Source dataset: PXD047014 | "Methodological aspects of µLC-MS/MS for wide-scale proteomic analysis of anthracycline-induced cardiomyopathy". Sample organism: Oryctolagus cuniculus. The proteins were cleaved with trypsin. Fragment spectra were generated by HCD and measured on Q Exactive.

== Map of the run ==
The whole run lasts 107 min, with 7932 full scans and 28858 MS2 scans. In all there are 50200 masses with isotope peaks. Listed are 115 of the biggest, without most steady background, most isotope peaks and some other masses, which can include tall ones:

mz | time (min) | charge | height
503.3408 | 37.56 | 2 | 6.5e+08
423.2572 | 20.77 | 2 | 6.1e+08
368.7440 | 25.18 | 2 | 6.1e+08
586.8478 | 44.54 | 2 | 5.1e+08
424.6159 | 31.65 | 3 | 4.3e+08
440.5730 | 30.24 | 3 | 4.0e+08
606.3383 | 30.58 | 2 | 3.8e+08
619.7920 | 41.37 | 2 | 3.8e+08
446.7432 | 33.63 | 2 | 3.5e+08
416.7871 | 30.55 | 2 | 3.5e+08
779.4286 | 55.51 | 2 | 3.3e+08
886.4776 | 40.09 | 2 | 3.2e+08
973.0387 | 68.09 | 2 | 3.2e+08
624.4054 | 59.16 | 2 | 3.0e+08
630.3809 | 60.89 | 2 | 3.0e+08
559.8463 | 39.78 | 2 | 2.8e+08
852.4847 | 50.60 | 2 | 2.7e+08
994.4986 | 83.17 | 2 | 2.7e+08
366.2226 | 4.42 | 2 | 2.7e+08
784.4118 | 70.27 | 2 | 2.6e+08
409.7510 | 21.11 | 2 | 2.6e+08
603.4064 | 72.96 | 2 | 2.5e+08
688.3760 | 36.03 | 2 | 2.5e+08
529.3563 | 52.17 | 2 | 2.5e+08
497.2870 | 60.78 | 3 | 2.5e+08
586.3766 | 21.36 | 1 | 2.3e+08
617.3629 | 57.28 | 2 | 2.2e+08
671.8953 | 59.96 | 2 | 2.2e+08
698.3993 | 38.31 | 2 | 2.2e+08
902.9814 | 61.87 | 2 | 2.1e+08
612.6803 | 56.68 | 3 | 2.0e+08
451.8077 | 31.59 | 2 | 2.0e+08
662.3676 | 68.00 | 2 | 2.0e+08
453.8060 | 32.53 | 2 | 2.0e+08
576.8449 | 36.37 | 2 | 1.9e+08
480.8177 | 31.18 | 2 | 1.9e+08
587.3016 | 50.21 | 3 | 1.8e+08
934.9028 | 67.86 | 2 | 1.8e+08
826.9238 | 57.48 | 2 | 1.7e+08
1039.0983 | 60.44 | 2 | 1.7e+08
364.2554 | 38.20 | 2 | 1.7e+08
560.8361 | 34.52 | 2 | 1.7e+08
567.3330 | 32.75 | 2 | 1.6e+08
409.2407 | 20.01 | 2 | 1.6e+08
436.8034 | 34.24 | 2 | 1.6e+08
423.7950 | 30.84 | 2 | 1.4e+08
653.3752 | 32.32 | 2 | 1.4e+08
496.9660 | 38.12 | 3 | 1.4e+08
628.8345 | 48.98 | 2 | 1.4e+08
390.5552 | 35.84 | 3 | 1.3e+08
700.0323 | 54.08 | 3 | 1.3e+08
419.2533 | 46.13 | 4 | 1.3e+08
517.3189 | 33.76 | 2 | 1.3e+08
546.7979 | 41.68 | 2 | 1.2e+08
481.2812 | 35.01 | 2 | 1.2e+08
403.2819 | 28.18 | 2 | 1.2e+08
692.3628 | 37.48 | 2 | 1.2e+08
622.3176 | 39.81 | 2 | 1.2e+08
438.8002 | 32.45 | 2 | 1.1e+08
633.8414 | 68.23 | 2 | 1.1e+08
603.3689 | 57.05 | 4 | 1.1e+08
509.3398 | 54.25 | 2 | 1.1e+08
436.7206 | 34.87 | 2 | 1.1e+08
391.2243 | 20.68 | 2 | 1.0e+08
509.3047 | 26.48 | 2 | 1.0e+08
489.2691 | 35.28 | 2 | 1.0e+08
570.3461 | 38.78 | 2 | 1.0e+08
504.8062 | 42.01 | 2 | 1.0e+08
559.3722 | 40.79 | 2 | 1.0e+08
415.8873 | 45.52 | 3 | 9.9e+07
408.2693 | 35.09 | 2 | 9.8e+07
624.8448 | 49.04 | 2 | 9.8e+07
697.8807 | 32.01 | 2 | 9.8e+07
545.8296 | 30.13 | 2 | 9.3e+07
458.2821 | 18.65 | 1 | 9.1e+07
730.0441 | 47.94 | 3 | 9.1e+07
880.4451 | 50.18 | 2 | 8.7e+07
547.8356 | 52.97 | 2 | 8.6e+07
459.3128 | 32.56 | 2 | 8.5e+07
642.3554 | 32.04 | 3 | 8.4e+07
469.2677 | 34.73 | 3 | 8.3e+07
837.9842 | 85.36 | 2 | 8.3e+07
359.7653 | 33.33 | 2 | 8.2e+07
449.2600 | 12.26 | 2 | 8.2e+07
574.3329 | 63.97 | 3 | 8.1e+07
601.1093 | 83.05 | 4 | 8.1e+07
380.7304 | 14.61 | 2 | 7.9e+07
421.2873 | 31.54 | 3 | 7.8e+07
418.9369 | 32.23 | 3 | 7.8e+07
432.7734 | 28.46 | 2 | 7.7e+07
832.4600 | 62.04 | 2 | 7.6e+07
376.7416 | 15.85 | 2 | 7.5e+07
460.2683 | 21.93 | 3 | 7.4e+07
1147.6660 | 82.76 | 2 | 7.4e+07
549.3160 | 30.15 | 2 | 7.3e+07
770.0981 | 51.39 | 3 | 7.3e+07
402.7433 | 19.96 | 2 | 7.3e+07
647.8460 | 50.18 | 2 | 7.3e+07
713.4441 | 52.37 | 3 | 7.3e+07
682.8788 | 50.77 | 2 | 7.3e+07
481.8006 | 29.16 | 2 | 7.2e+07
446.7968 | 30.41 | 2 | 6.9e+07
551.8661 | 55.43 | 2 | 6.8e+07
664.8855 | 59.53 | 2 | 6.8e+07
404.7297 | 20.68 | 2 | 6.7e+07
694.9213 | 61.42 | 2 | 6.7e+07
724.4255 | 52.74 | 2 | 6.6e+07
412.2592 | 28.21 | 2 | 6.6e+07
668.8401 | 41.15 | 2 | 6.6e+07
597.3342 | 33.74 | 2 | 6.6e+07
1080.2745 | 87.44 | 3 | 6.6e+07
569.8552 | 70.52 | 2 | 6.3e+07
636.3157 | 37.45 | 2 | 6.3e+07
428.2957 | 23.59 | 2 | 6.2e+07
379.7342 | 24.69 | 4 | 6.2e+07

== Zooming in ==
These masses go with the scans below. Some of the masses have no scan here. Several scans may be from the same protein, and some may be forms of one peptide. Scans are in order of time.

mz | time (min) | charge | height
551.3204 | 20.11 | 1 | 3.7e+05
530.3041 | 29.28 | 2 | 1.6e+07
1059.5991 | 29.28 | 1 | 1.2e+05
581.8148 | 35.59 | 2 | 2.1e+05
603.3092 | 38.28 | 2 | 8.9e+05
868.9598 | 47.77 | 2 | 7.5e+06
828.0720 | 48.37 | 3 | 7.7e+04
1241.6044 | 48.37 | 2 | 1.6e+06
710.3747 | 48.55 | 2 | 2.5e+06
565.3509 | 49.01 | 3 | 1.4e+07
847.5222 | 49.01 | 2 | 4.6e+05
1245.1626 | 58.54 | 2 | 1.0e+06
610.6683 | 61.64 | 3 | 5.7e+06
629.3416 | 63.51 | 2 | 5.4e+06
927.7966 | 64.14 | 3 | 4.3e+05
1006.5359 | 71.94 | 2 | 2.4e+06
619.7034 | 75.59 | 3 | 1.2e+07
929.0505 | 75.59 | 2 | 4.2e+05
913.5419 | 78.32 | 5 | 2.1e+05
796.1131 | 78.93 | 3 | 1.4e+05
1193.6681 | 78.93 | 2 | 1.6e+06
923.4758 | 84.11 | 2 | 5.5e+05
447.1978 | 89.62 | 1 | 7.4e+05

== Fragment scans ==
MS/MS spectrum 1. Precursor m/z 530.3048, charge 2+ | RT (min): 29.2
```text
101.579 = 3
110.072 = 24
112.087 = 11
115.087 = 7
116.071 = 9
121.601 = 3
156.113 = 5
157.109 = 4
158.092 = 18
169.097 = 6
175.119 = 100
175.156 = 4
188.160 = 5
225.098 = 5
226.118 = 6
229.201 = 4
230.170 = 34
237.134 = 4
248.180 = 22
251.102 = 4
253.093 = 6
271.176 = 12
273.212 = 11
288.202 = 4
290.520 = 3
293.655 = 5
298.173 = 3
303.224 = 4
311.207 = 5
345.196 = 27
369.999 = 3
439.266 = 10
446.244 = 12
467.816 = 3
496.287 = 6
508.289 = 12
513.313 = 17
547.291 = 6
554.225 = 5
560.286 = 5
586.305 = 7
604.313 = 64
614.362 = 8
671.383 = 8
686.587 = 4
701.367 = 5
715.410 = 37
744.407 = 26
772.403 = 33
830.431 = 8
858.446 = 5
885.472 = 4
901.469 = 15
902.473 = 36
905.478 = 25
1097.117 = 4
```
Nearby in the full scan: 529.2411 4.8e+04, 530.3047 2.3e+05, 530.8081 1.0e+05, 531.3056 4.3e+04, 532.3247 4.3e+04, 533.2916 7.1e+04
Fragment annotation: y1 +R at 175.12; y2 +L at 288.20; y5 +GPA at 513.31; y6 +T at 614.36; y7 +T at 715.41; b1 +[+229.1629]-D at 345.20; b2 +T at 446.24; b3 +T at 547.29; b4 +G at 604.31; b5 +P at 701.37; b6 +A at 772.40; y1-H2O at 157.11; y1-NH3 at 158.09; y2-NH3 at 271.18; y4-NH3 at 439.27; y5-NH3 at 496.29; b4-H2O at 586.31; a6 at 744.41; int. PA at 169.10; int. GPA at 226.12; imm R-NH3 at 112.09; tag ion at 230.17
Suggested sequence: [+229.1629]-DTTGPALR, 98%
Protein: Titin (Q28733)

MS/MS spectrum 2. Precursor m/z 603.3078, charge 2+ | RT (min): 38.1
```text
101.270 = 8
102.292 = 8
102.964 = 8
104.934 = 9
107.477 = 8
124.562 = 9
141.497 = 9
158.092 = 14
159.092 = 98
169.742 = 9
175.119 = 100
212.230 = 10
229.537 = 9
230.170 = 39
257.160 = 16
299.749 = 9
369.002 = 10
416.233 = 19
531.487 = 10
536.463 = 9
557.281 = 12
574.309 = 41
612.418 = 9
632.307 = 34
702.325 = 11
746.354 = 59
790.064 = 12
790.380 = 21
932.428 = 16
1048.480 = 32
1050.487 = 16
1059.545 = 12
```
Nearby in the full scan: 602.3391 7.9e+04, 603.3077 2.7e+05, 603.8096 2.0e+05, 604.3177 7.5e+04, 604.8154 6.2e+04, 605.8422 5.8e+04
Fragment annotation: y1 +R at 175.12; y4 +NWV at 574.31; y6 +TD at 790.38; b2 +[+229.1629]-AD at 416.23; b4 +TD at 632.31; b5 +N at 746.35; b6 +W at 932.43; y1-NH3 at 158.09; y2-NH3 at 257.16; y4-NH3 at 557.28; imm W at 159.09; tag ion at 230.17
Suggested sequence: [+229.1629]-ADTDNWVR, 95%
Protein: Titin (Q28733)

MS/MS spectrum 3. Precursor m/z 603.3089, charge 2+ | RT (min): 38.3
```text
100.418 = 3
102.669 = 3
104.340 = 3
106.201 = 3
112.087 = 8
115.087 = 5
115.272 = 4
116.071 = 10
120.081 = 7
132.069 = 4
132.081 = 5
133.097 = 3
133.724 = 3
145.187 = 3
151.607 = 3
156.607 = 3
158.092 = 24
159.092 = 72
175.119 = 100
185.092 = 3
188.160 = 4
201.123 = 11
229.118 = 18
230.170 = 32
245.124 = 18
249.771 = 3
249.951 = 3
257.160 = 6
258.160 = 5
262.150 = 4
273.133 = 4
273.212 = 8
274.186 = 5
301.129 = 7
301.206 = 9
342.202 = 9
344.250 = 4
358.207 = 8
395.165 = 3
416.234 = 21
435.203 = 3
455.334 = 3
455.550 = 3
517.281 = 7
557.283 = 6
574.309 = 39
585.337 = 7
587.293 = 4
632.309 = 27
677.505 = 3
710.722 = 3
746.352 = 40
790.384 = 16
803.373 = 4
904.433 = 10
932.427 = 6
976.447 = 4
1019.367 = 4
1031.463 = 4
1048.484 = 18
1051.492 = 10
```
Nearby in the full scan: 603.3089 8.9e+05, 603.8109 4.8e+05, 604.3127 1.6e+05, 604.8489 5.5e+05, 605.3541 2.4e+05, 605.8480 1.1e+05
The same precursor as scan 2 and at about the same time. Recurring here: scan 2's b2, b4, b5, b6, y1, y4 and y6.
Fragment annotation: y1 +R at 175.12; y2 +V at 274.19; y4 +NW at 574.31; y6 +TD at 790.38; b1 +[+229.1629]-A at 301.21; b2 +D at 416.23; b3 +T at 517.28; b4 +D at 632.31; b5 +N at 746.35; b6 +W at 932.43; y1-NH3 at 158.09; y2-NH3 at 257.16; y4-NH3 at 557.28; a1 at 273.21; a6 at 904.43; int. NW-CO at 273.13; int. NW at 301.13; imm R-NH3 at 112.09; imm W at 159.09; tag ion at 230.17
Suggested sequence: [+229.1629]-ADTDNWVR, 99%
Protein: Titin (Q28733)

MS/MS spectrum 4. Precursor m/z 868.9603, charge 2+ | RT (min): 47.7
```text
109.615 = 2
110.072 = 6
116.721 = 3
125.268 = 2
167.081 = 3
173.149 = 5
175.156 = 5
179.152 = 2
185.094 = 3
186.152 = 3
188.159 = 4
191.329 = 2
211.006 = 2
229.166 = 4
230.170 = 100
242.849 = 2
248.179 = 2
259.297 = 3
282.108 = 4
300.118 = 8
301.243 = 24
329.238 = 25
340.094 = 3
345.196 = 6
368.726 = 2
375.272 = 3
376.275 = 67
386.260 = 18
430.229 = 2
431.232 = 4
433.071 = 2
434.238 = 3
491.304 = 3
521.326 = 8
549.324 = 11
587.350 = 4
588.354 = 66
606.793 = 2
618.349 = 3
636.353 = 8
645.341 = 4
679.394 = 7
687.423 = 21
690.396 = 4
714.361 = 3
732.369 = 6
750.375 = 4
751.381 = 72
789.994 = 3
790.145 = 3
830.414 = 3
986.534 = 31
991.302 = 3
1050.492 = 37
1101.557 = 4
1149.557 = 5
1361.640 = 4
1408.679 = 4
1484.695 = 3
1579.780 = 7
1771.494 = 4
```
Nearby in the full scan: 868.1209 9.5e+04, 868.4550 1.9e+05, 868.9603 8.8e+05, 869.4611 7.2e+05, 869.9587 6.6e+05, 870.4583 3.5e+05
Fragment annotation: y1 +K[+229.1629] at 376.28; y2 +D at 491.30; y3 +P at 588.35; y4 +V at 687.42; y7 +PSD at 986.53; y8 +D at 1101.56; y11 +GYS at 1408.68; b1 +[+229.1629]-V at 329.24; b2 +G at 386.26; b3 +Y at 549.32; b4 +S at 636.35; b5 +D at 751.38; b8 +PSD at 1050.49; b9 +V at 1149.56; b11 +PD at 1361.64; b4-H2O at 618.35; a1 at 301.24; a3 at 521.33; int. PS-H2O at 167.08; int. PS at 185.09; int. SDP-H2O at 282.11; int. SDP at 300.12; tag ion at 230.17
Suggested sequence: [+229.1629]-VGYSDPSDVPDK[+229.1629], 99%
Protein: Titin (Q28733)

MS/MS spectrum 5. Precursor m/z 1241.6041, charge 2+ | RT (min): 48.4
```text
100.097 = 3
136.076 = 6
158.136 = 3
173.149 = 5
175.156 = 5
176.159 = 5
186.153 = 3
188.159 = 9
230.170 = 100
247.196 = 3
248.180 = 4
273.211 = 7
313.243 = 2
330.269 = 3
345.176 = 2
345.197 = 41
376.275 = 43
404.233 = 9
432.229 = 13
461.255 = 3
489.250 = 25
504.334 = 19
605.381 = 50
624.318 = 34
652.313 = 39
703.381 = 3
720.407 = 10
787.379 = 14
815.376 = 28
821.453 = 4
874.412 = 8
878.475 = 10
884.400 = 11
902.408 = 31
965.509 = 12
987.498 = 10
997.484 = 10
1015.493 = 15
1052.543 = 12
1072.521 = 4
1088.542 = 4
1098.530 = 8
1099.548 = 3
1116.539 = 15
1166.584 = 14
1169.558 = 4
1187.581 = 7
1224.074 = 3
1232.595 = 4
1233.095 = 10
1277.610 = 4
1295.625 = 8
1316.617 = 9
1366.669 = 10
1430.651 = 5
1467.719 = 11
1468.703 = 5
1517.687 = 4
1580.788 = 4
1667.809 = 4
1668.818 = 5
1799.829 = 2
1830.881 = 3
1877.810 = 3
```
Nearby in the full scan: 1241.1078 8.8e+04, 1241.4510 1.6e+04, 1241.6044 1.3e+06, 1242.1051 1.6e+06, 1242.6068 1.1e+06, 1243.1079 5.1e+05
Fragment annotation: y1 +K[+229.1629] at 376.28; y2 +Q at 504.33; y3 +T at 605.38; y4 +D at 720.41; y5 +T at 821.45; y6 +G at 878.48; y7 +S at 965.51; y8 +S at 1052.54; y9 +N at 1166.58; y10 +E at 1295.63; y11 +A at 1366.67; y12 +T at 1467.72; y13 +L at 1580.79; y15 +YS at 1830.88; y16 2+ +Y at 997.48; b1 +[+229.1629]-D at 345.20; b2 +S at 432.23; b3 +G at 489.25; b4 +Y at 652.31; b5 +Y at 815.38; b6 +S at 902.41; b7 +L at 1015.49; b8 +T at 1116.54; b9 +A at 1187.58; b10 +E at 1316.62; b11 +N at 1430.65; b12 +S at 1517.69; b16 at 1877.81; y4-NH3 at 703.38; y10-H2O at 1277.61; b6-H2O at 884.40; b8-H2O at 1098.53; b9-H2O at 1169.56; a2 at 404.23; a3 at 461.26; a4 at 624.32; a5 at 787.38; a6 at 874.41; a7 at 987.50; a8 at 1088.54; p-H2O 2+ at 1232.60; p-NH3 2+ at 1233.10; imm Y at 136.08; tag ion at 230.17
Suggested sequence: [+229.1629]-DSGYYSLTAENSSGTDTQK[+229.1629], 99%
Protein: Titin (Q28733)

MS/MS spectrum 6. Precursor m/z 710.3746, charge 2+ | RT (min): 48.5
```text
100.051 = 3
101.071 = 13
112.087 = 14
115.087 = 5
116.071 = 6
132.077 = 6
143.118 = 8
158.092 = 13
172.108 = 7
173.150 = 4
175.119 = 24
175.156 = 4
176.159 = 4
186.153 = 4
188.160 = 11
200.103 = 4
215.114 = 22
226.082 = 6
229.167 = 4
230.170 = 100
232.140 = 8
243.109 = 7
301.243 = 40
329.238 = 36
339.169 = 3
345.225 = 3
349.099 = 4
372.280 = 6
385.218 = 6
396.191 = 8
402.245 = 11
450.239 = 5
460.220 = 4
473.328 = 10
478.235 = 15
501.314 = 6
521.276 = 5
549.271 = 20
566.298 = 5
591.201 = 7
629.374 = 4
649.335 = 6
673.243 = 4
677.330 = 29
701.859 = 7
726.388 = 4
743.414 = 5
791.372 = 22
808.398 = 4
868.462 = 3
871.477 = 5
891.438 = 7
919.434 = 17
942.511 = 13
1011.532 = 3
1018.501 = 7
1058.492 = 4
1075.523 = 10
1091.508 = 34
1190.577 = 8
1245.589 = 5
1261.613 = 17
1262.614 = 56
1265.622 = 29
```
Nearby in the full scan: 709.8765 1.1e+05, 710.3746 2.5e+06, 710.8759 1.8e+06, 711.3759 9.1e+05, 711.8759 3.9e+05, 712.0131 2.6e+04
Fragment annotation: y1 +R at 175.12; y2 +G at 232.14; y3 +I at 345.23; y4 +G at 402.25; y5 +V at 501.31; y6 +Q at 629.37; y7 +N at 743.41; y8 +Q at 871.48; y9 +A at 942.51; y10 +C[+45.9877] at 1091.51; b1 +[+229.1629]-V at 329.24; b2 +C[+45.9877] at 478.24; b3 +A at 549.27; b4 +Q at 677.33; b5 +N at 791.37; b6 +Q at 919.43; b7 +V at 1018.50; b8 +G at 1075.52; y1-NH3 at 158.09; y2-NH3 at 215.11; y4-NH3 at 385.22; y7-NH3 at 726.39; b2-H2O at 460.22; b8-NH3 at 1058.49; a1 at 301.24; a2 at 450.24; a3 at 521.28; a4 at 649.34; a6 at 891.44; p-NH3 2+ at 701.86; int. AQ-CO at 172.11; int. AQ at 200.10; int. QN at 243.11; int. C[+45.9877]AQ at 349.10; imm Q at 101.07; imm R-NH3 at 112.09; tag ion at 230.17
Suggested sequence: [+229.1629]-VC[+45.9877]AQNQVGIGR, 99%
Protein: Titin (Q28733)

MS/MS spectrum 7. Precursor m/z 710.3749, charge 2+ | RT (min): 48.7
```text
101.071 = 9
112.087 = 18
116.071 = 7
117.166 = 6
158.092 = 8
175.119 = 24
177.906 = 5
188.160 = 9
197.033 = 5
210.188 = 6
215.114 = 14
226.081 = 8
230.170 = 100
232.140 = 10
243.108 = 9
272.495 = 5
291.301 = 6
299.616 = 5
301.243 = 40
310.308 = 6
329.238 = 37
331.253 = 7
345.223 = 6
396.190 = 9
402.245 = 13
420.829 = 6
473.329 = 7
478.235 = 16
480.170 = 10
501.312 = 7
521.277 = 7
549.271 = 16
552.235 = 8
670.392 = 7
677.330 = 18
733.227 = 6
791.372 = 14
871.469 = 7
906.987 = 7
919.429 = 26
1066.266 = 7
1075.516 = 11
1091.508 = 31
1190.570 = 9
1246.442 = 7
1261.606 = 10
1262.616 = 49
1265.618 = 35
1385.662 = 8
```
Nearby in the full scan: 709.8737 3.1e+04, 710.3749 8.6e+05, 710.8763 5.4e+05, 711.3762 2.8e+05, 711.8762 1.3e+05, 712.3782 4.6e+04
Same precursor as scan 6 and at about the same time. Recurring here: scan 6's b8, y1, y2, y3, y4, y5, y8 and y10.
Fragment annotation: y1 +R at 175.12; y2 +G at 232.14; y3 +I at 345.22; y4 +G at 402.25; y5 +V at 501.31; y8 +QNQ at 871.47; y10 +C[+45.9877]A at 1091.51; b1 +[+229.1629]-V at 329.24; b2 +C[+45.9877] at 478.24; b3 +A at 549.27; b4 +Q at 677.33; b5 +N at 791.37; b6 +Q at 919.43; b8 +VG at 1075.52; y1-NH3 at 158.09; y2-NH3 at 215.11; a1 at 301.24; a3 at 521.28; int. QN at 243.11; imm Q at 101.07; imm R-NH3 at 112.09; tag ion at 230.17
Suggested sequence: [+229.1629]-VC[+45.9877]AQNQVGIGR, 99%
Protein: Titin (Q28733)

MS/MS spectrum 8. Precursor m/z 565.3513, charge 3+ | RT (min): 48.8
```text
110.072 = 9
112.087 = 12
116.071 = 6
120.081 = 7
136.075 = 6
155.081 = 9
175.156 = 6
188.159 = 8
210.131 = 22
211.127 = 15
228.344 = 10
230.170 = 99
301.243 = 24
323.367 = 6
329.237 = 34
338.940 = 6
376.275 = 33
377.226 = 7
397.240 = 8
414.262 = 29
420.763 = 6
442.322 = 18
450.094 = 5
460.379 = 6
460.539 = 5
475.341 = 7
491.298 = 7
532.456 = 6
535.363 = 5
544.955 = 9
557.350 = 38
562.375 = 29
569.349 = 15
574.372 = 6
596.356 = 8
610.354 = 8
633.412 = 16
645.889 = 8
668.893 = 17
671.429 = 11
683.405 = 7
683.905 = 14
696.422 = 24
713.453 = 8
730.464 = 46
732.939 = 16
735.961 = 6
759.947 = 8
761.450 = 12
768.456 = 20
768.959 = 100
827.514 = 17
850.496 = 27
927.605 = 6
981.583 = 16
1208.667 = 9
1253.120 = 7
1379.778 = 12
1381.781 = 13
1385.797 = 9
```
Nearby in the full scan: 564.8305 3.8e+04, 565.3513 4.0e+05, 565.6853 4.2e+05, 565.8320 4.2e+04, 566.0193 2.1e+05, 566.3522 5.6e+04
Fragment annotation: y1 +K[+229.1629] at 376.28; y2 +V at 475.34; y3 +S at 562.38; y4 +A at 633.41; y5 +P at 730.46; y6 +P at 827.51; y6 2+ at 414.26; y8 +PG at 981.58; y8 2+ at 491.30; y9 2+ +R at 569.35; y11 2+ +LD at 683.41; b1 +[+229.1629]-V at 329.24; b2 +L at 442.32; b3 +D at 557.35; b4 +R at 713.45; b10 2+ at 610.35; b4-NH3 at 696.42; b5-NH3 2+ at 397.24; b6-NH3 at 850.50; a1 at 301.24; int. PG at 155.08; imm R-NH3 at 112.09; tag ion at 230.17
Suggested sequence: [+229.1629]-VLDRPGPPASVK[+229.1629], 99%
Protein: Titin (Q28733)

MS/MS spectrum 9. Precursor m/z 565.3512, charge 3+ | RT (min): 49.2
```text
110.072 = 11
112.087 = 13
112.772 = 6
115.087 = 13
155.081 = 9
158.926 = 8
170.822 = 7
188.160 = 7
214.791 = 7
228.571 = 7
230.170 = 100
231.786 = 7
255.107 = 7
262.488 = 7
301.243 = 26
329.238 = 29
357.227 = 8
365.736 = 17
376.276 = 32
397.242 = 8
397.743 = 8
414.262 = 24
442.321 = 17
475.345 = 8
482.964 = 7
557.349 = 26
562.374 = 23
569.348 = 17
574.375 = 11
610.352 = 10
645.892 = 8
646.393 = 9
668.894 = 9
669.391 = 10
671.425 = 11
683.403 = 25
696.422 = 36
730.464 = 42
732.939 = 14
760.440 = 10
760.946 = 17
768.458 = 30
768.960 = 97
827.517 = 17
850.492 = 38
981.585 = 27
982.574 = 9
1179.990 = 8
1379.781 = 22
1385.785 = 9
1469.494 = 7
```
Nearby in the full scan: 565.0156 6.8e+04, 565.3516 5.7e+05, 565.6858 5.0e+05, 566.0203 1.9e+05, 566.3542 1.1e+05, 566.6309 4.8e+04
The same precursor as scan 8 and at about the same time. Recurring here: that scan's y2, y3, y5, y6, y6 2+, y8, y9 2+ and y11 2+.
Fragment annotation: y1 +K[+229.1629] at 376.28; y2 +V at 475.35; y3 +S at 562.37; y5 +PA at 730.46; y5 2+ at 365.74; y6 +P at 827.52; y6 2+ at 414.26; y8 +PG at 981.59; y9 2+ +R at 569.35; y11 2+ +LD at 683.40; b1 +[+229.1629]-V at 329.24; b2 +L at 442.32; b3 +D at 557.35; b4 2+ +R at 357.23; b10 2+ at 610.35; b4-NH3 at 696.42; b5-NH3 2+ at 397.24; b6-NH3 at 850.49; a1 at 301.24; int. PG at 155.08; imm R-NH3 at 112.09; tag ion at 230.17; b5-NH3 2+ iso1 at 397.74
Suggested sequence: [+229.1629]-VLDRPGPPASVK[+229.1629], 99%
Protein: Titin (Q28733)

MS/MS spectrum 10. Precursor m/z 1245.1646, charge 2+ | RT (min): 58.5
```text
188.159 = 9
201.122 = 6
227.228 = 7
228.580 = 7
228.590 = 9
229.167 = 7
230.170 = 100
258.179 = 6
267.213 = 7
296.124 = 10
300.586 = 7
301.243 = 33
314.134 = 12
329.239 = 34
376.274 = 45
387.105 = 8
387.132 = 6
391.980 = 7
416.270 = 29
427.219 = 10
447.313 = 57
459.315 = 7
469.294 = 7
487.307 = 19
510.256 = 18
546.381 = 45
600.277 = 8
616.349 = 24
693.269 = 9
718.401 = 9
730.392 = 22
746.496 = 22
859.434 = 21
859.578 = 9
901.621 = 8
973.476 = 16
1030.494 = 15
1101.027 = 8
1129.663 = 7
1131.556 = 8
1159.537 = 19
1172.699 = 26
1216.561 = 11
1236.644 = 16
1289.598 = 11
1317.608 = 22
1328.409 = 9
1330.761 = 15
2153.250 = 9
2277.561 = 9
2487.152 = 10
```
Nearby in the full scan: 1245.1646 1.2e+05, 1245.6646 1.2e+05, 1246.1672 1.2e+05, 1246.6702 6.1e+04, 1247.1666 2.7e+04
Fragment annotation: y1 +K[+229.1629] at 376.27; y2 +A at 447.31; y3 +V at 546.38; y5 +TV at 746.50; y6 +I at 859.58; y9 +PSE at 1172.70; b1 +[+229.1629]-V at 329.24; b2 +S at 416.27; b3 +A at 487.31; b4 +E at 616.35; b5 +N at 730.39; b6 +E at 859.43; b7 +N at 973.48; b8 +G at 1030.49; b9 +E at 1159.54; b10 +G at 1216.56; b11 +T at 1317.61; b3-H2O at 469.29; a1 at 301.24; a3 at 459.32; p-NH3 2+ at 1236.64; int. TV at 201.12; int. PSE-H2O at 296.12; int. PSE at 314.13; int. PSEI at 427.22; tag ion at 230.17
Suggested sequence: [+229.1629]-VSAENENGEGTPSEITVVAK[+229.1629], 99%
Protein: Titin (Q28733)

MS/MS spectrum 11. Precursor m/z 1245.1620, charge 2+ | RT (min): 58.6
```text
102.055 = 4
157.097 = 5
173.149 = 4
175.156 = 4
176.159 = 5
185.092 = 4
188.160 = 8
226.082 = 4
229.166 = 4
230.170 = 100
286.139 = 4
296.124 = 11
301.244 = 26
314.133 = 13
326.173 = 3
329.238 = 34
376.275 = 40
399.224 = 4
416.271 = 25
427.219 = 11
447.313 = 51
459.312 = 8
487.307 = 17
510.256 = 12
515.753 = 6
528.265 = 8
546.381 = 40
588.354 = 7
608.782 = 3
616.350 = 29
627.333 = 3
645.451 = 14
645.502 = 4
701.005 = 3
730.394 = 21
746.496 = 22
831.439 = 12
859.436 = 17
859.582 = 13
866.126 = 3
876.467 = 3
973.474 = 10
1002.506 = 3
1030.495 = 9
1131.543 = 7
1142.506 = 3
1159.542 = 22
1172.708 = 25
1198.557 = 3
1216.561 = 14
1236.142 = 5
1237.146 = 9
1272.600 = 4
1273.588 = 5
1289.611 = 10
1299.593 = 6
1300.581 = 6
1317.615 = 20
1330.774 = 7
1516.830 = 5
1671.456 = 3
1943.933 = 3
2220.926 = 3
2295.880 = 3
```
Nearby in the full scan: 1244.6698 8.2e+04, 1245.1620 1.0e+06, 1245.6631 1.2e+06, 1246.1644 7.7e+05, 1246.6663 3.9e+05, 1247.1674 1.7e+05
The same precursor as scan 10 and at about the same time. Recurring here: that scan's b10, b11, y1, y2, y3, y5, y6 and y9.
Fragment annotation: y1 +K[+229.1629] at 376.28; y2 +A at 447.31; y3 +V at 546.38; y4 +V at 645.45; y5 +T at 746.50; y6 +I at 859.58; y9 +PSE at 1172.71; y11 +GT at 1330.77; y13 +GE at 1516.83; b1 +[+229.1629]-V at 329.24; b2 +S at 416.27; b3 +A at 487.31; b4 +E at 616.35; b5 +N at 730.39; b6 +E at 859.44; b7 +N at 973.47; b8 +G at 1030.50; b9 +E at 1159.54; b10 +G at 1216.56; b11 +T at 1317.62; b17 at 1943.93; b9-NH3 at 1142.51; b10-H2O at 1198.56; b11-H2O at 1299.59; b11-NH3 at 1300.58; a1 at 301.24; a3 at 459.31; a4 at 588.35; a6 at 831.44; a8 at 1002.51; a9 at 1131.54; a11 at 1289.61; int. PS-CO at 157.10; int. PS at 185.09; int. TPS at 286.14; int. PSE-H2O at 296.12; int. PSE at 314.13; int. PSEI at 427.22; int. PSEIT at 528.27; int. PSEITV at 627.33; imm E at 102.06; tag ion at 230.17
Suggested sequence: [+229.1629]-VSAENENGEGTPSEITVVAK[+229.1629], 99%
Protein: Titin (Q28733)

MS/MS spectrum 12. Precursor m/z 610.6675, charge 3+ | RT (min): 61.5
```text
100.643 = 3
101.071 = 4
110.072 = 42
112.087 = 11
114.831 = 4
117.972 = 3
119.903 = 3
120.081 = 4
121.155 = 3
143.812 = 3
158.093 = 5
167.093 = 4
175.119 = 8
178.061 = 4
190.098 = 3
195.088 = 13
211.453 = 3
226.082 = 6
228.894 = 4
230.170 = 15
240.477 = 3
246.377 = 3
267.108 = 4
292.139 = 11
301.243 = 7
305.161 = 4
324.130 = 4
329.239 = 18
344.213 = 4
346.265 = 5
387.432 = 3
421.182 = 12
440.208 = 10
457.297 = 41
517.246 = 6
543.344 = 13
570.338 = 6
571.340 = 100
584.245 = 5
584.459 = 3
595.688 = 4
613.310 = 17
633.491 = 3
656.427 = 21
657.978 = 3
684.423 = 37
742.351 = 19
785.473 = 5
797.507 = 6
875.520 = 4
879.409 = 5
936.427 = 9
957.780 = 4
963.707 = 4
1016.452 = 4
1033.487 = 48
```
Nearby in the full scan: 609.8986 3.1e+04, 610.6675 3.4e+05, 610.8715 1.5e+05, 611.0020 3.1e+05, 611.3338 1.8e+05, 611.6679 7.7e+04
Fragment annotation: y1 +R at 175.12; y4 +YQF at 613.31; y5 +E at 742.35; y6 +H at 879.41; y6 2+ at 440.21; y7 +G at 936.43; y8 +P at 1033.49; y8 2+ at 517.25; b1 +[+229.1629]-V at 329.24; b2 +Q at 457.30; b3 +N at 571.34; b4 +L at 684.42; b5 +I at 797.51; y1-NH3 at 158.09; y2-NH3 at 305.16; y8-NH3 at 1016.45; a1 at 301.24; a3 at 543.34; a4 at 656.43; int. GH-CO at 167.09; int. GH at 195.09; int. HE at 267.11; int. PGH at 292.14; int. GHE at 324.13; int. PGHE at 421.18; int. PGHEY at 584.25; imm Q at 101.07; imm H at 110.07; imm R-NH3 at 112.09; imm F at 120.08; tag ion at 230.17
Suggested sequence: [+229.1629]-VQNLIPGHEYQFR, 99%
Protein: Titin (Q28733)

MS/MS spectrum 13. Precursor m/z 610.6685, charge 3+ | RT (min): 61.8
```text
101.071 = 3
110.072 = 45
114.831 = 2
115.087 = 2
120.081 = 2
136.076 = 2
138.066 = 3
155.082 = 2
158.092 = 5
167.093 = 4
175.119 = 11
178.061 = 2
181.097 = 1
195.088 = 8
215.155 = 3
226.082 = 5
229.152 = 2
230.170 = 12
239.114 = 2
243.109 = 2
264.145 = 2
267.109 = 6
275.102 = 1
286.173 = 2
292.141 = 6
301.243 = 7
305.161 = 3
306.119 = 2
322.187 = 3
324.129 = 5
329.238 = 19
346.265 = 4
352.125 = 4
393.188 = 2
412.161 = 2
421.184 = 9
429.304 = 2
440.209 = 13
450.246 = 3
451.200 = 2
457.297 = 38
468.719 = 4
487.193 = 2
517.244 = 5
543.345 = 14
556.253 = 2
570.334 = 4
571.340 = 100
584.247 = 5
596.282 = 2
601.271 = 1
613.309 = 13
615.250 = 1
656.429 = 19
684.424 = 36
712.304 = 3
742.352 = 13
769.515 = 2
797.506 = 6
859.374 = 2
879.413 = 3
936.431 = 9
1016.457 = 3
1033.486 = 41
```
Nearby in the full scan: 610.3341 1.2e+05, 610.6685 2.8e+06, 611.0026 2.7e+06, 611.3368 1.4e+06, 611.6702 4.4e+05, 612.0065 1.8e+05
Same precursor as scan 12 and at about the same time. Shared peaks include scan 12's y1, y4, y5, y6, y6 2+, y7, y8 and y8 2+.
Fragment annotation: y1 +R at 175.12; y2 +F at 322.19; y3 +Q at 450.25; y4 +Y at 613.31; y5 +E at 742.35; y6 +H at 879.41; y6 2+ at 440.21; y7 +G at 936.43; y7 2+ at 468.72; y8 +P at 1033.49; y8 2+ at 517.24; b1 +[+229.1629]-V at 329.24; b2 +Q at 457.30; b3 +N at 571.34; b4 +L at 684.42; b5 +I at 797.51; y1-NH3 at 158.09; y2-NH3 at 305.16; y4-NH3 at 596.28; y8-NH3 at 1016.46; a1 at 301.24; a2 at 429.30; a3 at 543.35; a4 at 656.43; a5 at 769.52; int. PG at 155.08; int. GH-CO at 167.09; int. GH at 195.09; int. HE-CO at 239.11; int. QN at 243.11; int. HE at 267.11; int. PGH at 292.14; int. GHE-H2O at 306.12; int. GHE at 324.13; int. PGHE at 421.18; int. GHEY at 487.19; int. PGHEY at 584.25; int. PGHEYQ at 712.30; imm Q at 101.07; imm H at 110.07; imm F at 120.08; imm Y at 136.08; tag ion at 230.17
Suggested sequence: [+229.1629]-VQNLIPGHEYQFR, 99%
Protein: Titin (Q28733)

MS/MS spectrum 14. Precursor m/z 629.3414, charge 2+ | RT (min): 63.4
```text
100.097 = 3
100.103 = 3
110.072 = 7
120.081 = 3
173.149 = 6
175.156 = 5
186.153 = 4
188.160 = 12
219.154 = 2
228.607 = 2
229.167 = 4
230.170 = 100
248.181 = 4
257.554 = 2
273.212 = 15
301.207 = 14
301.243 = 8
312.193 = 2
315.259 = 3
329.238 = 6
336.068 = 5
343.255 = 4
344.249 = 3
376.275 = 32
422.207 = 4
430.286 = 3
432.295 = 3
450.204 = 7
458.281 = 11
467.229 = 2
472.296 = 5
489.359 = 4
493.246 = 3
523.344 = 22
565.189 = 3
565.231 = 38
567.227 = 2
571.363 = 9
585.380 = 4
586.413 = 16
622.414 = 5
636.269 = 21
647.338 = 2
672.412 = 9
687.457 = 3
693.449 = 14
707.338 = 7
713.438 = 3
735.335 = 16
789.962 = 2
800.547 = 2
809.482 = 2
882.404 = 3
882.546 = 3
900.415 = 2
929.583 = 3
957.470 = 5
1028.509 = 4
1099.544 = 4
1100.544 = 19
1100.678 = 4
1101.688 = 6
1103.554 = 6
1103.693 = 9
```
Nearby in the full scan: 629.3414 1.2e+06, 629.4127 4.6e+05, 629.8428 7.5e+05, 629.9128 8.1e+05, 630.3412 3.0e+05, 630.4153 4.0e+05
Fragment annotation: y1 +K[+229.1629] at 376.28; y2 +F at 523.34; y3 +V at 622.41; y4 +A at 693.45; y6 +C[+45.9877]D at 957.47; b1 +[+229.1629]-A at 301.21; b2 +C[+45.9877] at 450.20; b3 +D at 565.23; b4 +A at 636.27; b5 +V at 735.34; b6 +F at 882.40; a1 at 273.21; a2 at 422.21; a5 at 707.34; int. C[+45.9877]DA at 336.07; imm F at 120.08; tag ion at 230.17
Suggested sequence: [+229.1629]-AC[+45.9877]DAVFK[+229.1629], 99%
Protein: Titin (Q28733)

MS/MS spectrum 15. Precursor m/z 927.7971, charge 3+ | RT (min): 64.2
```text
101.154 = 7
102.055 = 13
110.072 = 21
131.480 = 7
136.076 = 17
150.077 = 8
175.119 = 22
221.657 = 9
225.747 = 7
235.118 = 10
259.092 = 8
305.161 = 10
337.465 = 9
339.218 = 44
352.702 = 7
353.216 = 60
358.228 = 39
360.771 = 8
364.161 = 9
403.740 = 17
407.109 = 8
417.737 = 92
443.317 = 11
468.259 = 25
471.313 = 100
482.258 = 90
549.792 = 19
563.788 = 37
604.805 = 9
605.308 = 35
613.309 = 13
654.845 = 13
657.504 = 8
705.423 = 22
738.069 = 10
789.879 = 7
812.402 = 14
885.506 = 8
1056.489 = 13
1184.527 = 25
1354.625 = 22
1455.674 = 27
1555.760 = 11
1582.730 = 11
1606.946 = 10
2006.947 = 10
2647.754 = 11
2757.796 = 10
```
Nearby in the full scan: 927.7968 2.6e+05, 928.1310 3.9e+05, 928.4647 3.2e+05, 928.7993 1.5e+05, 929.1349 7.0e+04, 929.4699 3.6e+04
Fragment annotation: y1 +R at 175.12; y4 +YQF at 613.31; y6 +AQ at 812.40; y9 +EEN at 1184.53; y11 +GL at 1354.63; y12 +T at 1455.67; b1 +[+229.1629]-Q at 358.23; b2 +I at 471.31; b4 +PH at 705.42; b4 2+ at 353.22; b5 2+ +E at 417.74; b6 2+ +E at 482.26; b7 2+ +Y at 563.79; y2-NH3 at 305.16; b8-H2O 2+ at 605.31; b9-H2O 2+ at 654.85; a2 at 443.32; int. PH at 235.12; int. EE at 259.09; int. PHE at 364.16; imm E at 102.06; imm H at 110.07; imm Y at 136.08
Suggested sequence: [+229.1629]-QIPHEEYTVTGLEENAQYQFR, 99%
Protein: Titin (Q28733)

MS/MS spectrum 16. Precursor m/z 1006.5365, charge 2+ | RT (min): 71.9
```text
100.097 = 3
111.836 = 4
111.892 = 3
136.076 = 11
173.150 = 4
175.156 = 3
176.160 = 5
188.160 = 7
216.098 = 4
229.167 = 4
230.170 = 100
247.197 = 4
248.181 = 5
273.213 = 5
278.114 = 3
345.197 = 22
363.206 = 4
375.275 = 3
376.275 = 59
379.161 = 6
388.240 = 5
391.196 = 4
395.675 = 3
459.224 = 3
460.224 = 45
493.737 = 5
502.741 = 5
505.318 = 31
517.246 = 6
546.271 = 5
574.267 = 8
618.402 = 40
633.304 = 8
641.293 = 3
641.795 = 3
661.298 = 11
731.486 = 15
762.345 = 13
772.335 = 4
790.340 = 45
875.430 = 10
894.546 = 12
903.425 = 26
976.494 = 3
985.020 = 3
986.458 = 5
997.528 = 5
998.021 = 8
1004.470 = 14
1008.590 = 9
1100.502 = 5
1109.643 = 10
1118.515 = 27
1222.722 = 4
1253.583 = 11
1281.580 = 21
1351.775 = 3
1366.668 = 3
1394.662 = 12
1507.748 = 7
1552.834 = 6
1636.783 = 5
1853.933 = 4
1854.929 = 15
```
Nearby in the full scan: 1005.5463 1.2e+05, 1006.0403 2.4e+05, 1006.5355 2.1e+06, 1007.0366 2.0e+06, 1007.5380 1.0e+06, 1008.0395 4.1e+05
Fragment annotation: y1 +K[+229.1629] at 376.28; y2 +E at 505.32; y3 +L at 618.40; y4 +I at 731.49; y5 +Y at 894.55; y6 +N at 1008.59; y7 +T at 1109.64; y8 +I at 1222.72; y9 +E at 1351.78; y12 +GGS at 1552.83; b1 +[+229.1629]-D at 345.20; b2 +D at 460.22; b3 +G at 517.25; b4 +G at 574.27; b5 +S at 661.30; b6 +E at 790.34; b7 +I at 903.43; b8 +T at 1004.47; b9 +N at 1118.52; b10 +Y at 1281.58; b11 +I at 1394.66; b12 +L at 1507.75; b13 +E at 1636.78; b6-H2O at 772.34; b8-H2O at 986.46; b9-H2O at 1100.50; a4 at 546.27; a5 at 633.30; a6 at 762.35; a7 at 875.43; a10 at 1253.58; a11 at 1366.67; p-H2O 2+ at 997.53; p-NH3 2+ at 998.02; int. TN at 216.10; int. NY at 278.11; int. TNY at 379.16; int. NYI at 391.20; imm Y at 136.08; tag ion at 230.17
Suggested sequence: [+229.1629]-DDGGSEITNYILEK[+229.1629], 99%
Protein: Titin (Q28733)

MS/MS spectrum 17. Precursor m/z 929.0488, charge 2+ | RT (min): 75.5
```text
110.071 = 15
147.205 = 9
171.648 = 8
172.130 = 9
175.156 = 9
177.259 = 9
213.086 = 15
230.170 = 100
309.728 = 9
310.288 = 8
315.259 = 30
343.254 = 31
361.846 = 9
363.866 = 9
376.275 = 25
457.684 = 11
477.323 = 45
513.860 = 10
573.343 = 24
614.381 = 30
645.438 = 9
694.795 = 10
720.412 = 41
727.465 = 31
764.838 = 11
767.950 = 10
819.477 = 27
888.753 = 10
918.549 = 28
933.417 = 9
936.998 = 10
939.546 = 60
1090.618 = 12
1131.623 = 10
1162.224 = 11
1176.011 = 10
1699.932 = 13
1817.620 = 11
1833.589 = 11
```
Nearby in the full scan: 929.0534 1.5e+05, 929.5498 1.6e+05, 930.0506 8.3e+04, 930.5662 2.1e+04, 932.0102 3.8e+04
Fragment annotation: y1 +K[+229.1629] at 376.28; y2 +T at 477.32; y3 +H at 614.38; y4 +L at 727.47; y6 +PD at 939.55; b1 +[+229.1629]-I at 343.25; b3 +TE at 573.34; b4 +F at 720.41; b5 +V at 819.48; b6 +V at 918.55; a1 at 315.26; int. PD at 213.09; imm H at 110.07; tag ion at 230.17
Suggested sequence: [+229.1629]-ITEFVVPDLHTK[+229.1629], 99%
Protein: Titin (Q28733)

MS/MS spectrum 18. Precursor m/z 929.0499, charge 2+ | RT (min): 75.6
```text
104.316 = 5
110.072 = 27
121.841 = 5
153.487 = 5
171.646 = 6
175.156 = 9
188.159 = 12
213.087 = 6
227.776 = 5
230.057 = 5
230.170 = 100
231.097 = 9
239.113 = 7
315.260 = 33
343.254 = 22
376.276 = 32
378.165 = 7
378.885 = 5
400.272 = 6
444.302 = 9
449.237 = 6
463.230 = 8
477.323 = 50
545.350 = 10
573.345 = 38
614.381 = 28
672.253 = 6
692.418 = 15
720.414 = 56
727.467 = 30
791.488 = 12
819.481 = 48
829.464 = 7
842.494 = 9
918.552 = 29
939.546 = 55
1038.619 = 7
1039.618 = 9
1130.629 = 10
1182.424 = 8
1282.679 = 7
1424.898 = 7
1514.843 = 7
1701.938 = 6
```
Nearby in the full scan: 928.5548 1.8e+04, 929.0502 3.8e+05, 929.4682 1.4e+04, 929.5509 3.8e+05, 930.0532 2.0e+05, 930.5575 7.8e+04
The same precursor as scan 17 and at about the same time. Recurring here: that scan's b4, b5, b6, y1, y2, y3, y4 and y6.
Fragment annotation: y1 +K[+229.1629] at 376.28; y2 +T at 477.32; y3 +H at 614.38; y4 +L at 727.47; y5 +D at 842.49; y6 +P at 939.55; y7 +V at 1038.62; y11 at 1514.84; b1 +[+229.1629]-I at 343.25; b2 +T at 444.30; b3 +E at 573.35; b4 +F at 720.41; b5 +V at 819.48; b6 +V at 918.55; b8 +PD at 1130.63; a1 at 315.26; a3 at 545.35; a4 at 692.42; a5 at 791.49; int. PD at 213.09; int. TE at 231.10; int. HT at 239.11; int. TEF at 378.17; int. PDLH at 463.23; imm H at 110.07; tag ion at 230.17; y7 iso1 at 1039.62
Suggested sequence: [+229.1629]-ITEFVVPDLHTK[+229.1629], 99%
Protein: Titin (Q28733)

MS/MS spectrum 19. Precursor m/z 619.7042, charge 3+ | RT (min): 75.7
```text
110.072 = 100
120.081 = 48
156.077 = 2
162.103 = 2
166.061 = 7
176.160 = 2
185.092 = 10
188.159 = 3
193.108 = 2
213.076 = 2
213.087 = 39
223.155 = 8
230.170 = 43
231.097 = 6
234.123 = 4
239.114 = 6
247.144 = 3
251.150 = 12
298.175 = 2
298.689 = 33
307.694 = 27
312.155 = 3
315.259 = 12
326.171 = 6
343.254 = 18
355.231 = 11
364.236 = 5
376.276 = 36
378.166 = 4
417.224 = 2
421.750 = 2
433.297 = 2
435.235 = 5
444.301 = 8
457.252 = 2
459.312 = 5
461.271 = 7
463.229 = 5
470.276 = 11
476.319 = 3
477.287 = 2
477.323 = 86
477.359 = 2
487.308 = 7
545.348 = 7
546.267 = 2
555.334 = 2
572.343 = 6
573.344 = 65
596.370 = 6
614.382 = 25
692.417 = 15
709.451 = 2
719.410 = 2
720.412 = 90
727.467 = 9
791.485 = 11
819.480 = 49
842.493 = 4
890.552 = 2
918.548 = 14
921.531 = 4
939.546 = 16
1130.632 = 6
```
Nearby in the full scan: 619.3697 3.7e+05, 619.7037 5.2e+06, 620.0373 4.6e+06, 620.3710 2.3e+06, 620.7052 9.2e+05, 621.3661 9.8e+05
The same neutral mass as scan 18, in a different charge state and at about the same time. Shared peaks include that scan's b6, b8, y1, y2, y3, y4, y5 and y6.
Fragment annotation: y1 +K[+229.1629] at 376.28; y2 +T at 477.32; y3 +H at 614.38; y3 2+ at 307.69; y4 +L at 727.47; y4 2+ at 364.24; y5 +D at 842.49; y5 2+ at 421.75; y6 +P at 939.55; y6 2+ at 470.28; b1 +[+229.1629]-I at 343.25; b2 +T at 444.30; b3 +E at 573.34; b4 +F at 720.41; b5 +V at 819.48; b6 +V at 918.55; b8 +PD at 1130.63; y2-H2O at 459.31; y3-H2O at 596.37; y3-H2O 2+ at 298.69; y4-H2O at 709.45; y4-H2O 2+ at 355.23; y6-H2O at 921.53; y6-H2O 2+ at 461.27; b3-H2O at 555.33; a1 at 315.26; a3 at 545.35; a4 at 692.42; a5 at 791.49; a6 at 890.55; int. PD-CO at 185.09; int. PD at 213.09; int. LH-CO at 223.16; int. TE at 231.10; int. HT at 239.11; int. FV at 247.14; int. LH at 251.15; int. VPD at 312.16; int. PDL at 326.17; int. TEF at 378.17; int. PDLH at 463.23; imm H at 110.07; imm F at 120.08; tag ion at 230.17
Suggested sequence: [+229.1629]-ITEFVVPDLHTK[+229.1629], 99%
Protein: Titin (Q28733)

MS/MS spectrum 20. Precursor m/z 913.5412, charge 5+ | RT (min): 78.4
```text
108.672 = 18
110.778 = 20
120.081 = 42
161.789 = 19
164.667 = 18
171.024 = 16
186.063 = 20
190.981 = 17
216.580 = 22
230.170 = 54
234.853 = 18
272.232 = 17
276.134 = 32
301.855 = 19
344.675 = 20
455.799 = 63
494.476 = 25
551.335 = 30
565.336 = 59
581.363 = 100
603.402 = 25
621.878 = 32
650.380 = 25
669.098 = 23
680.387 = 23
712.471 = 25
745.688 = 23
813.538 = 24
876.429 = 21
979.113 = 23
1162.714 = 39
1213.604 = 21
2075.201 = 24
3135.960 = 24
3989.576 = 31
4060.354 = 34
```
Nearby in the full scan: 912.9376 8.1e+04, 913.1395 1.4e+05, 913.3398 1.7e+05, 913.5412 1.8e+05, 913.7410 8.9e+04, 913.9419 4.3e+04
Fragment annotation: y3 +NLK[+229.1629] at 603.40; y5 +PI at 813.54; y6 2+ +P at 455.80; y9 2+ +PPG at 581.36; b6 2+ at 565.34; b7 2+ +I at 621.88; b8 2+ +G at 650.38; tag ion at 230.17
Suggested sequence: [+229.1629]-VK[+229.1629]AENEIGVGEPSLPSRPVVAK[+229.1629]DPIEPPGPPINLK[+229.1629] as its M+3 isotope, 60% / anything else, 40%
Protein: Titin (Q28733), if the peptide is right

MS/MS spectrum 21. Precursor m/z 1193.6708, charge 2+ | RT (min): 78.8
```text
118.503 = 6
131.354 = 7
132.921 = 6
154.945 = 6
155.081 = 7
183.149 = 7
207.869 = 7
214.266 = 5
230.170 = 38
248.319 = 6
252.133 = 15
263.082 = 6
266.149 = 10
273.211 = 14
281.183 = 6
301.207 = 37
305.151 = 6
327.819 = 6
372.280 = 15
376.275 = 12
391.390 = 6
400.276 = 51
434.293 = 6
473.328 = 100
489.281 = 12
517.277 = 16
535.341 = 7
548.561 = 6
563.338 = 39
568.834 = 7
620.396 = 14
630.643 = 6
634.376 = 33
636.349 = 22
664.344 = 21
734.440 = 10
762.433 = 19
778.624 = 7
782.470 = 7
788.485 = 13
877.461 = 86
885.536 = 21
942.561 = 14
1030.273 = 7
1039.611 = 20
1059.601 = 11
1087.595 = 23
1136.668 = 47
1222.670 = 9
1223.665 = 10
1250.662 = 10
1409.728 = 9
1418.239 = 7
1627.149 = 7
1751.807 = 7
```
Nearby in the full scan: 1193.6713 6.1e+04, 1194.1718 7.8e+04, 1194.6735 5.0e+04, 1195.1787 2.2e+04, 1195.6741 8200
Fragment annotation: y1 +K[+229.1629] at 376.28; y2 +P at 473.33; y3 +F at 620.40; y5 +PA at 788.49; y6 +P at 885.54; y7 +G at 942.56; y8 +P at 1039.61; y9 +P at 1136.67; y9 2+ at 568.83; b1 +[+229.1629]-A at 301.21; b2 +V at 400.28; b3 +Y at 563.34; b4 +A at 634.38; b5 +Q at 762.43; b6 +D at 877.46; b8 +PL at 1087.60; b9 +Y at 1250.66; a1 at 273.21; a2 at 372.28; a3 at 535.34; a5 at 734.44; a8 at 1059.60; a9 at 1222.67; int. PG at 155.08; int. PPG at 252.13; int. PPA at 266.15; int. PPGPPA at 517.28; tag ion at 230.17; a9 iso1 at 1223.67
Suggested sequence: [+229.1629]-AVYAQDPLYPPGPPAFPK[+229.1629], 99%
Protein: Titin (Q28733)

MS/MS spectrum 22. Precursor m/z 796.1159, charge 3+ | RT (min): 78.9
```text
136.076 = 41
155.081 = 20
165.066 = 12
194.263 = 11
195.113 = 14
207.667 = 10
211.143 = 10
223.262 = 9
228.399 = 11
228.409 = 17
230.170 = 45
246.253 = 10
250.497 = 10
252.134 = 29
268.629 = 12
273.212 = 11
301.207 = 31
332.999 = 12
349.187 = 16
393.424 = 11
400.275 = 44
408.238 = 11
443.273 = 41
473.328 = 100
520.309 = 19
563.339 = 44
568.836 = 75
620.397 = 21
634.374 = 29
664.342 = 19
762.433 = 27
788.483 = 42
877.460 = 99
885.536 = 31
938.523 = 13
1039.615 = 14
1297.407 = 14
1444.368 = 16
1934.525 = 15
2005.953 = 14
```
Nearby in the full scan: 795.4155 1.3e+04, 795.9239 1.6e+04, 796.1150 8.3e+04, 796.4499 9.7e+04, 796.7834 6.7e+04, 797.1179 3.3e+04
The same neutral mass as scan 21, at another charge and at about the same time. The peaks in common include scan 21's b5, b6, y2, y3, y5, y6, y8 and y9 2+.
Fragment annotation: y2 +PK[+229.1629] at 473.33; y3 +F at 620.40; y5 +PA at 788.48; y6 +P at 885.54; y6 2+ at 443.27; y8 +PG at 1039.62; y8 2+ at 520.31; y9 2+ +P at 568.84; b1 +[+229.1629]-A at 301.21; b2 +V at 400.28; b3 +Y at 563.34; b4 +A at 634.37; b5 +Q at 762.43; b6 +D at 877.46; a1 at 273.21; int. PG at 155.08; int. PP at 195.11; int. PL at 211.14; int. PPG at 252.13; int. PPGP at 349.19; imm Y at 136.08; tag ion at 230.17
Suggested sequence: [+229.1629]-AVYAQDPLYPPGPPAFPK[+229.1629], 99%
Protein: Titin (Q28733)

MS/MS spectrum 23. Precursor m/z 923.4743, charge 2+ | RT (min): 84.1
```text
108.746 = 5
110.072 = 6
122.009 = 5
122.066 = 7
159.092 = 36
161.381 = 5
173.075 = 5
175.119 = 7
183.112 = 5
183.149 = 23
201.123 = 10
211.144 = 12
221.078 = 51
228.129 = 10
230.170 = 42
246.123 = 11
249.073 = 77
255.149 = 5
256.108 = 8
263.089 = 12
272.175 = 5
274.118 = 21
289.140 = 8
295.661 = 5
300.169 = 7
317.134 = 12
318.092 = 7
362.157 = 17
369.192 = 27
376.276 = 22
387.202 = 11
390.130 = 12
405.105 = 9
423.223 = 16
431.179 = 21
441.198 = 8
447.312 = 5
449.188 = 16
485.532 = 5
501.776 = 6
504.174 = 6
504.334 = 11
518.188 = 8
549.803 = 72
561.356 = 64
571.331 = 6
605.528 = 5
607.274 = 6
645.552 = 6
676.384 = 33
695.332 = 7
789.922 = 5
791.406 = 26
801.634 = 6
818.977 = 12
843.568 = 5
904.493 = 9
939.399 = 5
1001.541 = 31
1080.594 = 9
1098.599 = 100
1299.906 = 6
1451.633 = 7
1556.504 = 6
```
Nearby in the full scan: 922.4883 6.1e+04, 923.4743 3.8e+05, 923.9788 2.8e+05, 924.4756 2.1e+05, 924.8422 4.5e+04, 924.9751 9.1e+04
Fragment annotation: y1 +K[+229.1629] at 376.28; y2 +A at 447.31; y3 +G at 504.33; y4 +G at 561.36; y5 +D at 676.38; y6 +D at 791.41; y7 +L at 904.49; y8 +P at 1001.54; y9 +P at 1098.60; y9 2+ at 549.80; b2 +C[+45.9877]V at 249.07; b3 +L at 362.16; b4 +S at 449.19; y9-H2O at 1080.59; b4-H2O at 431.18; a1 at 122.01; a2 at 221.08; int. LS-H2O at 183.11; int. LP-CO at 183.15; int. LS at 201.12; int. LP at 211.14; int. SW-CO at 246.12; int. SW-H2O at 256.11; int. WL-CO at 272.18; int. SW at 274.12; int. WL at 300.17; int. LSW-H2O at 369.19; int. LSW at 387.20; int. PPLD at 423.22; int. PLDD at 441.20; imm W at 159.09; tag ion at 230.17
Suggested sequence: C[+45.9877]VLSWLPPLDDGGAK[+229.1629], 99%
Protein: Titin (Q28733)

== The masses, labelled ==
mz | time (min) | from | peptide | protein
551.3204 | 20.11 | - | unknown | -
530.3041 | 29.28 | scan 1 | [+229.1629]-DTTGPALR | Titin (Q28733)
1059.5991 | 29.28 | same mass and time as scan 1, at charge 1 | [+229.1629]-DTTGPALR | Titin (Q28733)
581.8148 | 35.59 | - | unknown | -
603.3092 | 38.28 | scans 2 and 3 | [+229.1629]-ADTDNWVR | Titin (Q28733)
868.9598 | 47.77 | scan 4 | [+229.1629]-VGYSDPSDVPDK[+229.1629] | Titin (Q28733)
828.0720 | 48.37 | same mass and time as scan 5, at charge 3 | [+229.1629]-DSGYYSLTAENSSGTDTQK[+229.1629] | Titin (Q28733)
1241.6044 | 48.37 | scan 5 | [+229.1629]-DSGYYSLTAENSSGTDTQK[+229.1629] | Titin (Q28733)
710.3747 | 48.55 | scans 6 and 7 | [+229.1629]-VC[+45.9877]AQNQVGIGR | Titin (Q28733)
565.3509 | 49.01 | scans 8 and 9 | [+229.1629]-VLDRPGPPASVK[+229.1629] | Titin (Q28733)
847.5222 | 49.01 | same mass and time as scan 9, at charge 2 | [+229.1629]-VLDRPGPPASVK[+229.1629] | Titin (Q28733)
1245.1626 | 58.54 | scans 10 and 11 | [+229.1629]-VSAENENGEGTPSEITVVAK[+229.1629] | Titin (Q28733)
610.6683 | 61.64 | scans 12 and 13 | [+229.1629]-VQNLIPGHEYQFR | Titin (Q28733)
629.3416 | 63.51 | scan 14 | [+229.1629]-AC[+45.9877]DAVFK[+229.1629] | Titin (Q28733)
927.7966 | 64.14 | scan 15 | [+229.1629]-QIPHEEYTVTGLEENAQYQFR | Titin (Q28733)
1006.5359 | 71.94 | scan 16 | [+229.1629]-DDGGSEITNYILEK[+229.1629] | Titin (Q28733)
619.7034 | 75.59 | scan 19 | [+229.1629]-ITEFVVPDLHTK[+229.1629] | Titin (Q28733)
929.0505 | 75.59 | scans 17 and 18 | [+229.1629]-ITEFVVPDLHTK[+229.1629] | Titin (Q28733)
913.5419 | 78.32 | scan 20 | [+229.1629]-VK[+229.1629]AENEIGVGEPSLPSRPVVAK[+229.1629]DPIEPPGPPINLK[+229.1629] as its M+3 isotope (uncertain) | Titin (Q28733), if the peptide is right
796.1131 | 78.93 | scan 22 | [+229.1629]-AVYAQDPLYPPGPPAFPK[+229.1629] | Titin (Q28733)
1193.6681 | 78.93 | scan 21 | [+229.1629]-AVYAQDPLYPPGPPAFPK[+229.1629] | Titin (Q28733)
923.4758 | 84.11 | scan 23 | C[+45.9877]VLSWLPPLDDGGAK[+229.1629] | Titin (Q28733)
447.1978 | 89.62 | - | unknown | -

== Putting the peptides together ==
- Scans 1, 2, 3, 4, 5, 6, 7, 8, 9, 10, 11, 12, 13, 14, 15, 16, 17, 18, 19, 21, 22 and 23: 14 peptides of Titin (Q28733). These scans cover residues 389-401, 509-519, 897-915, 1177-1197, 1317-1328, 1511-1528, 1562-1569, 1602-1613, 1887-1906, 2034-2047, 2654-2673, 3504-3518 and 3681-3687 of its 6875 residues. Scan 20 may belong here too.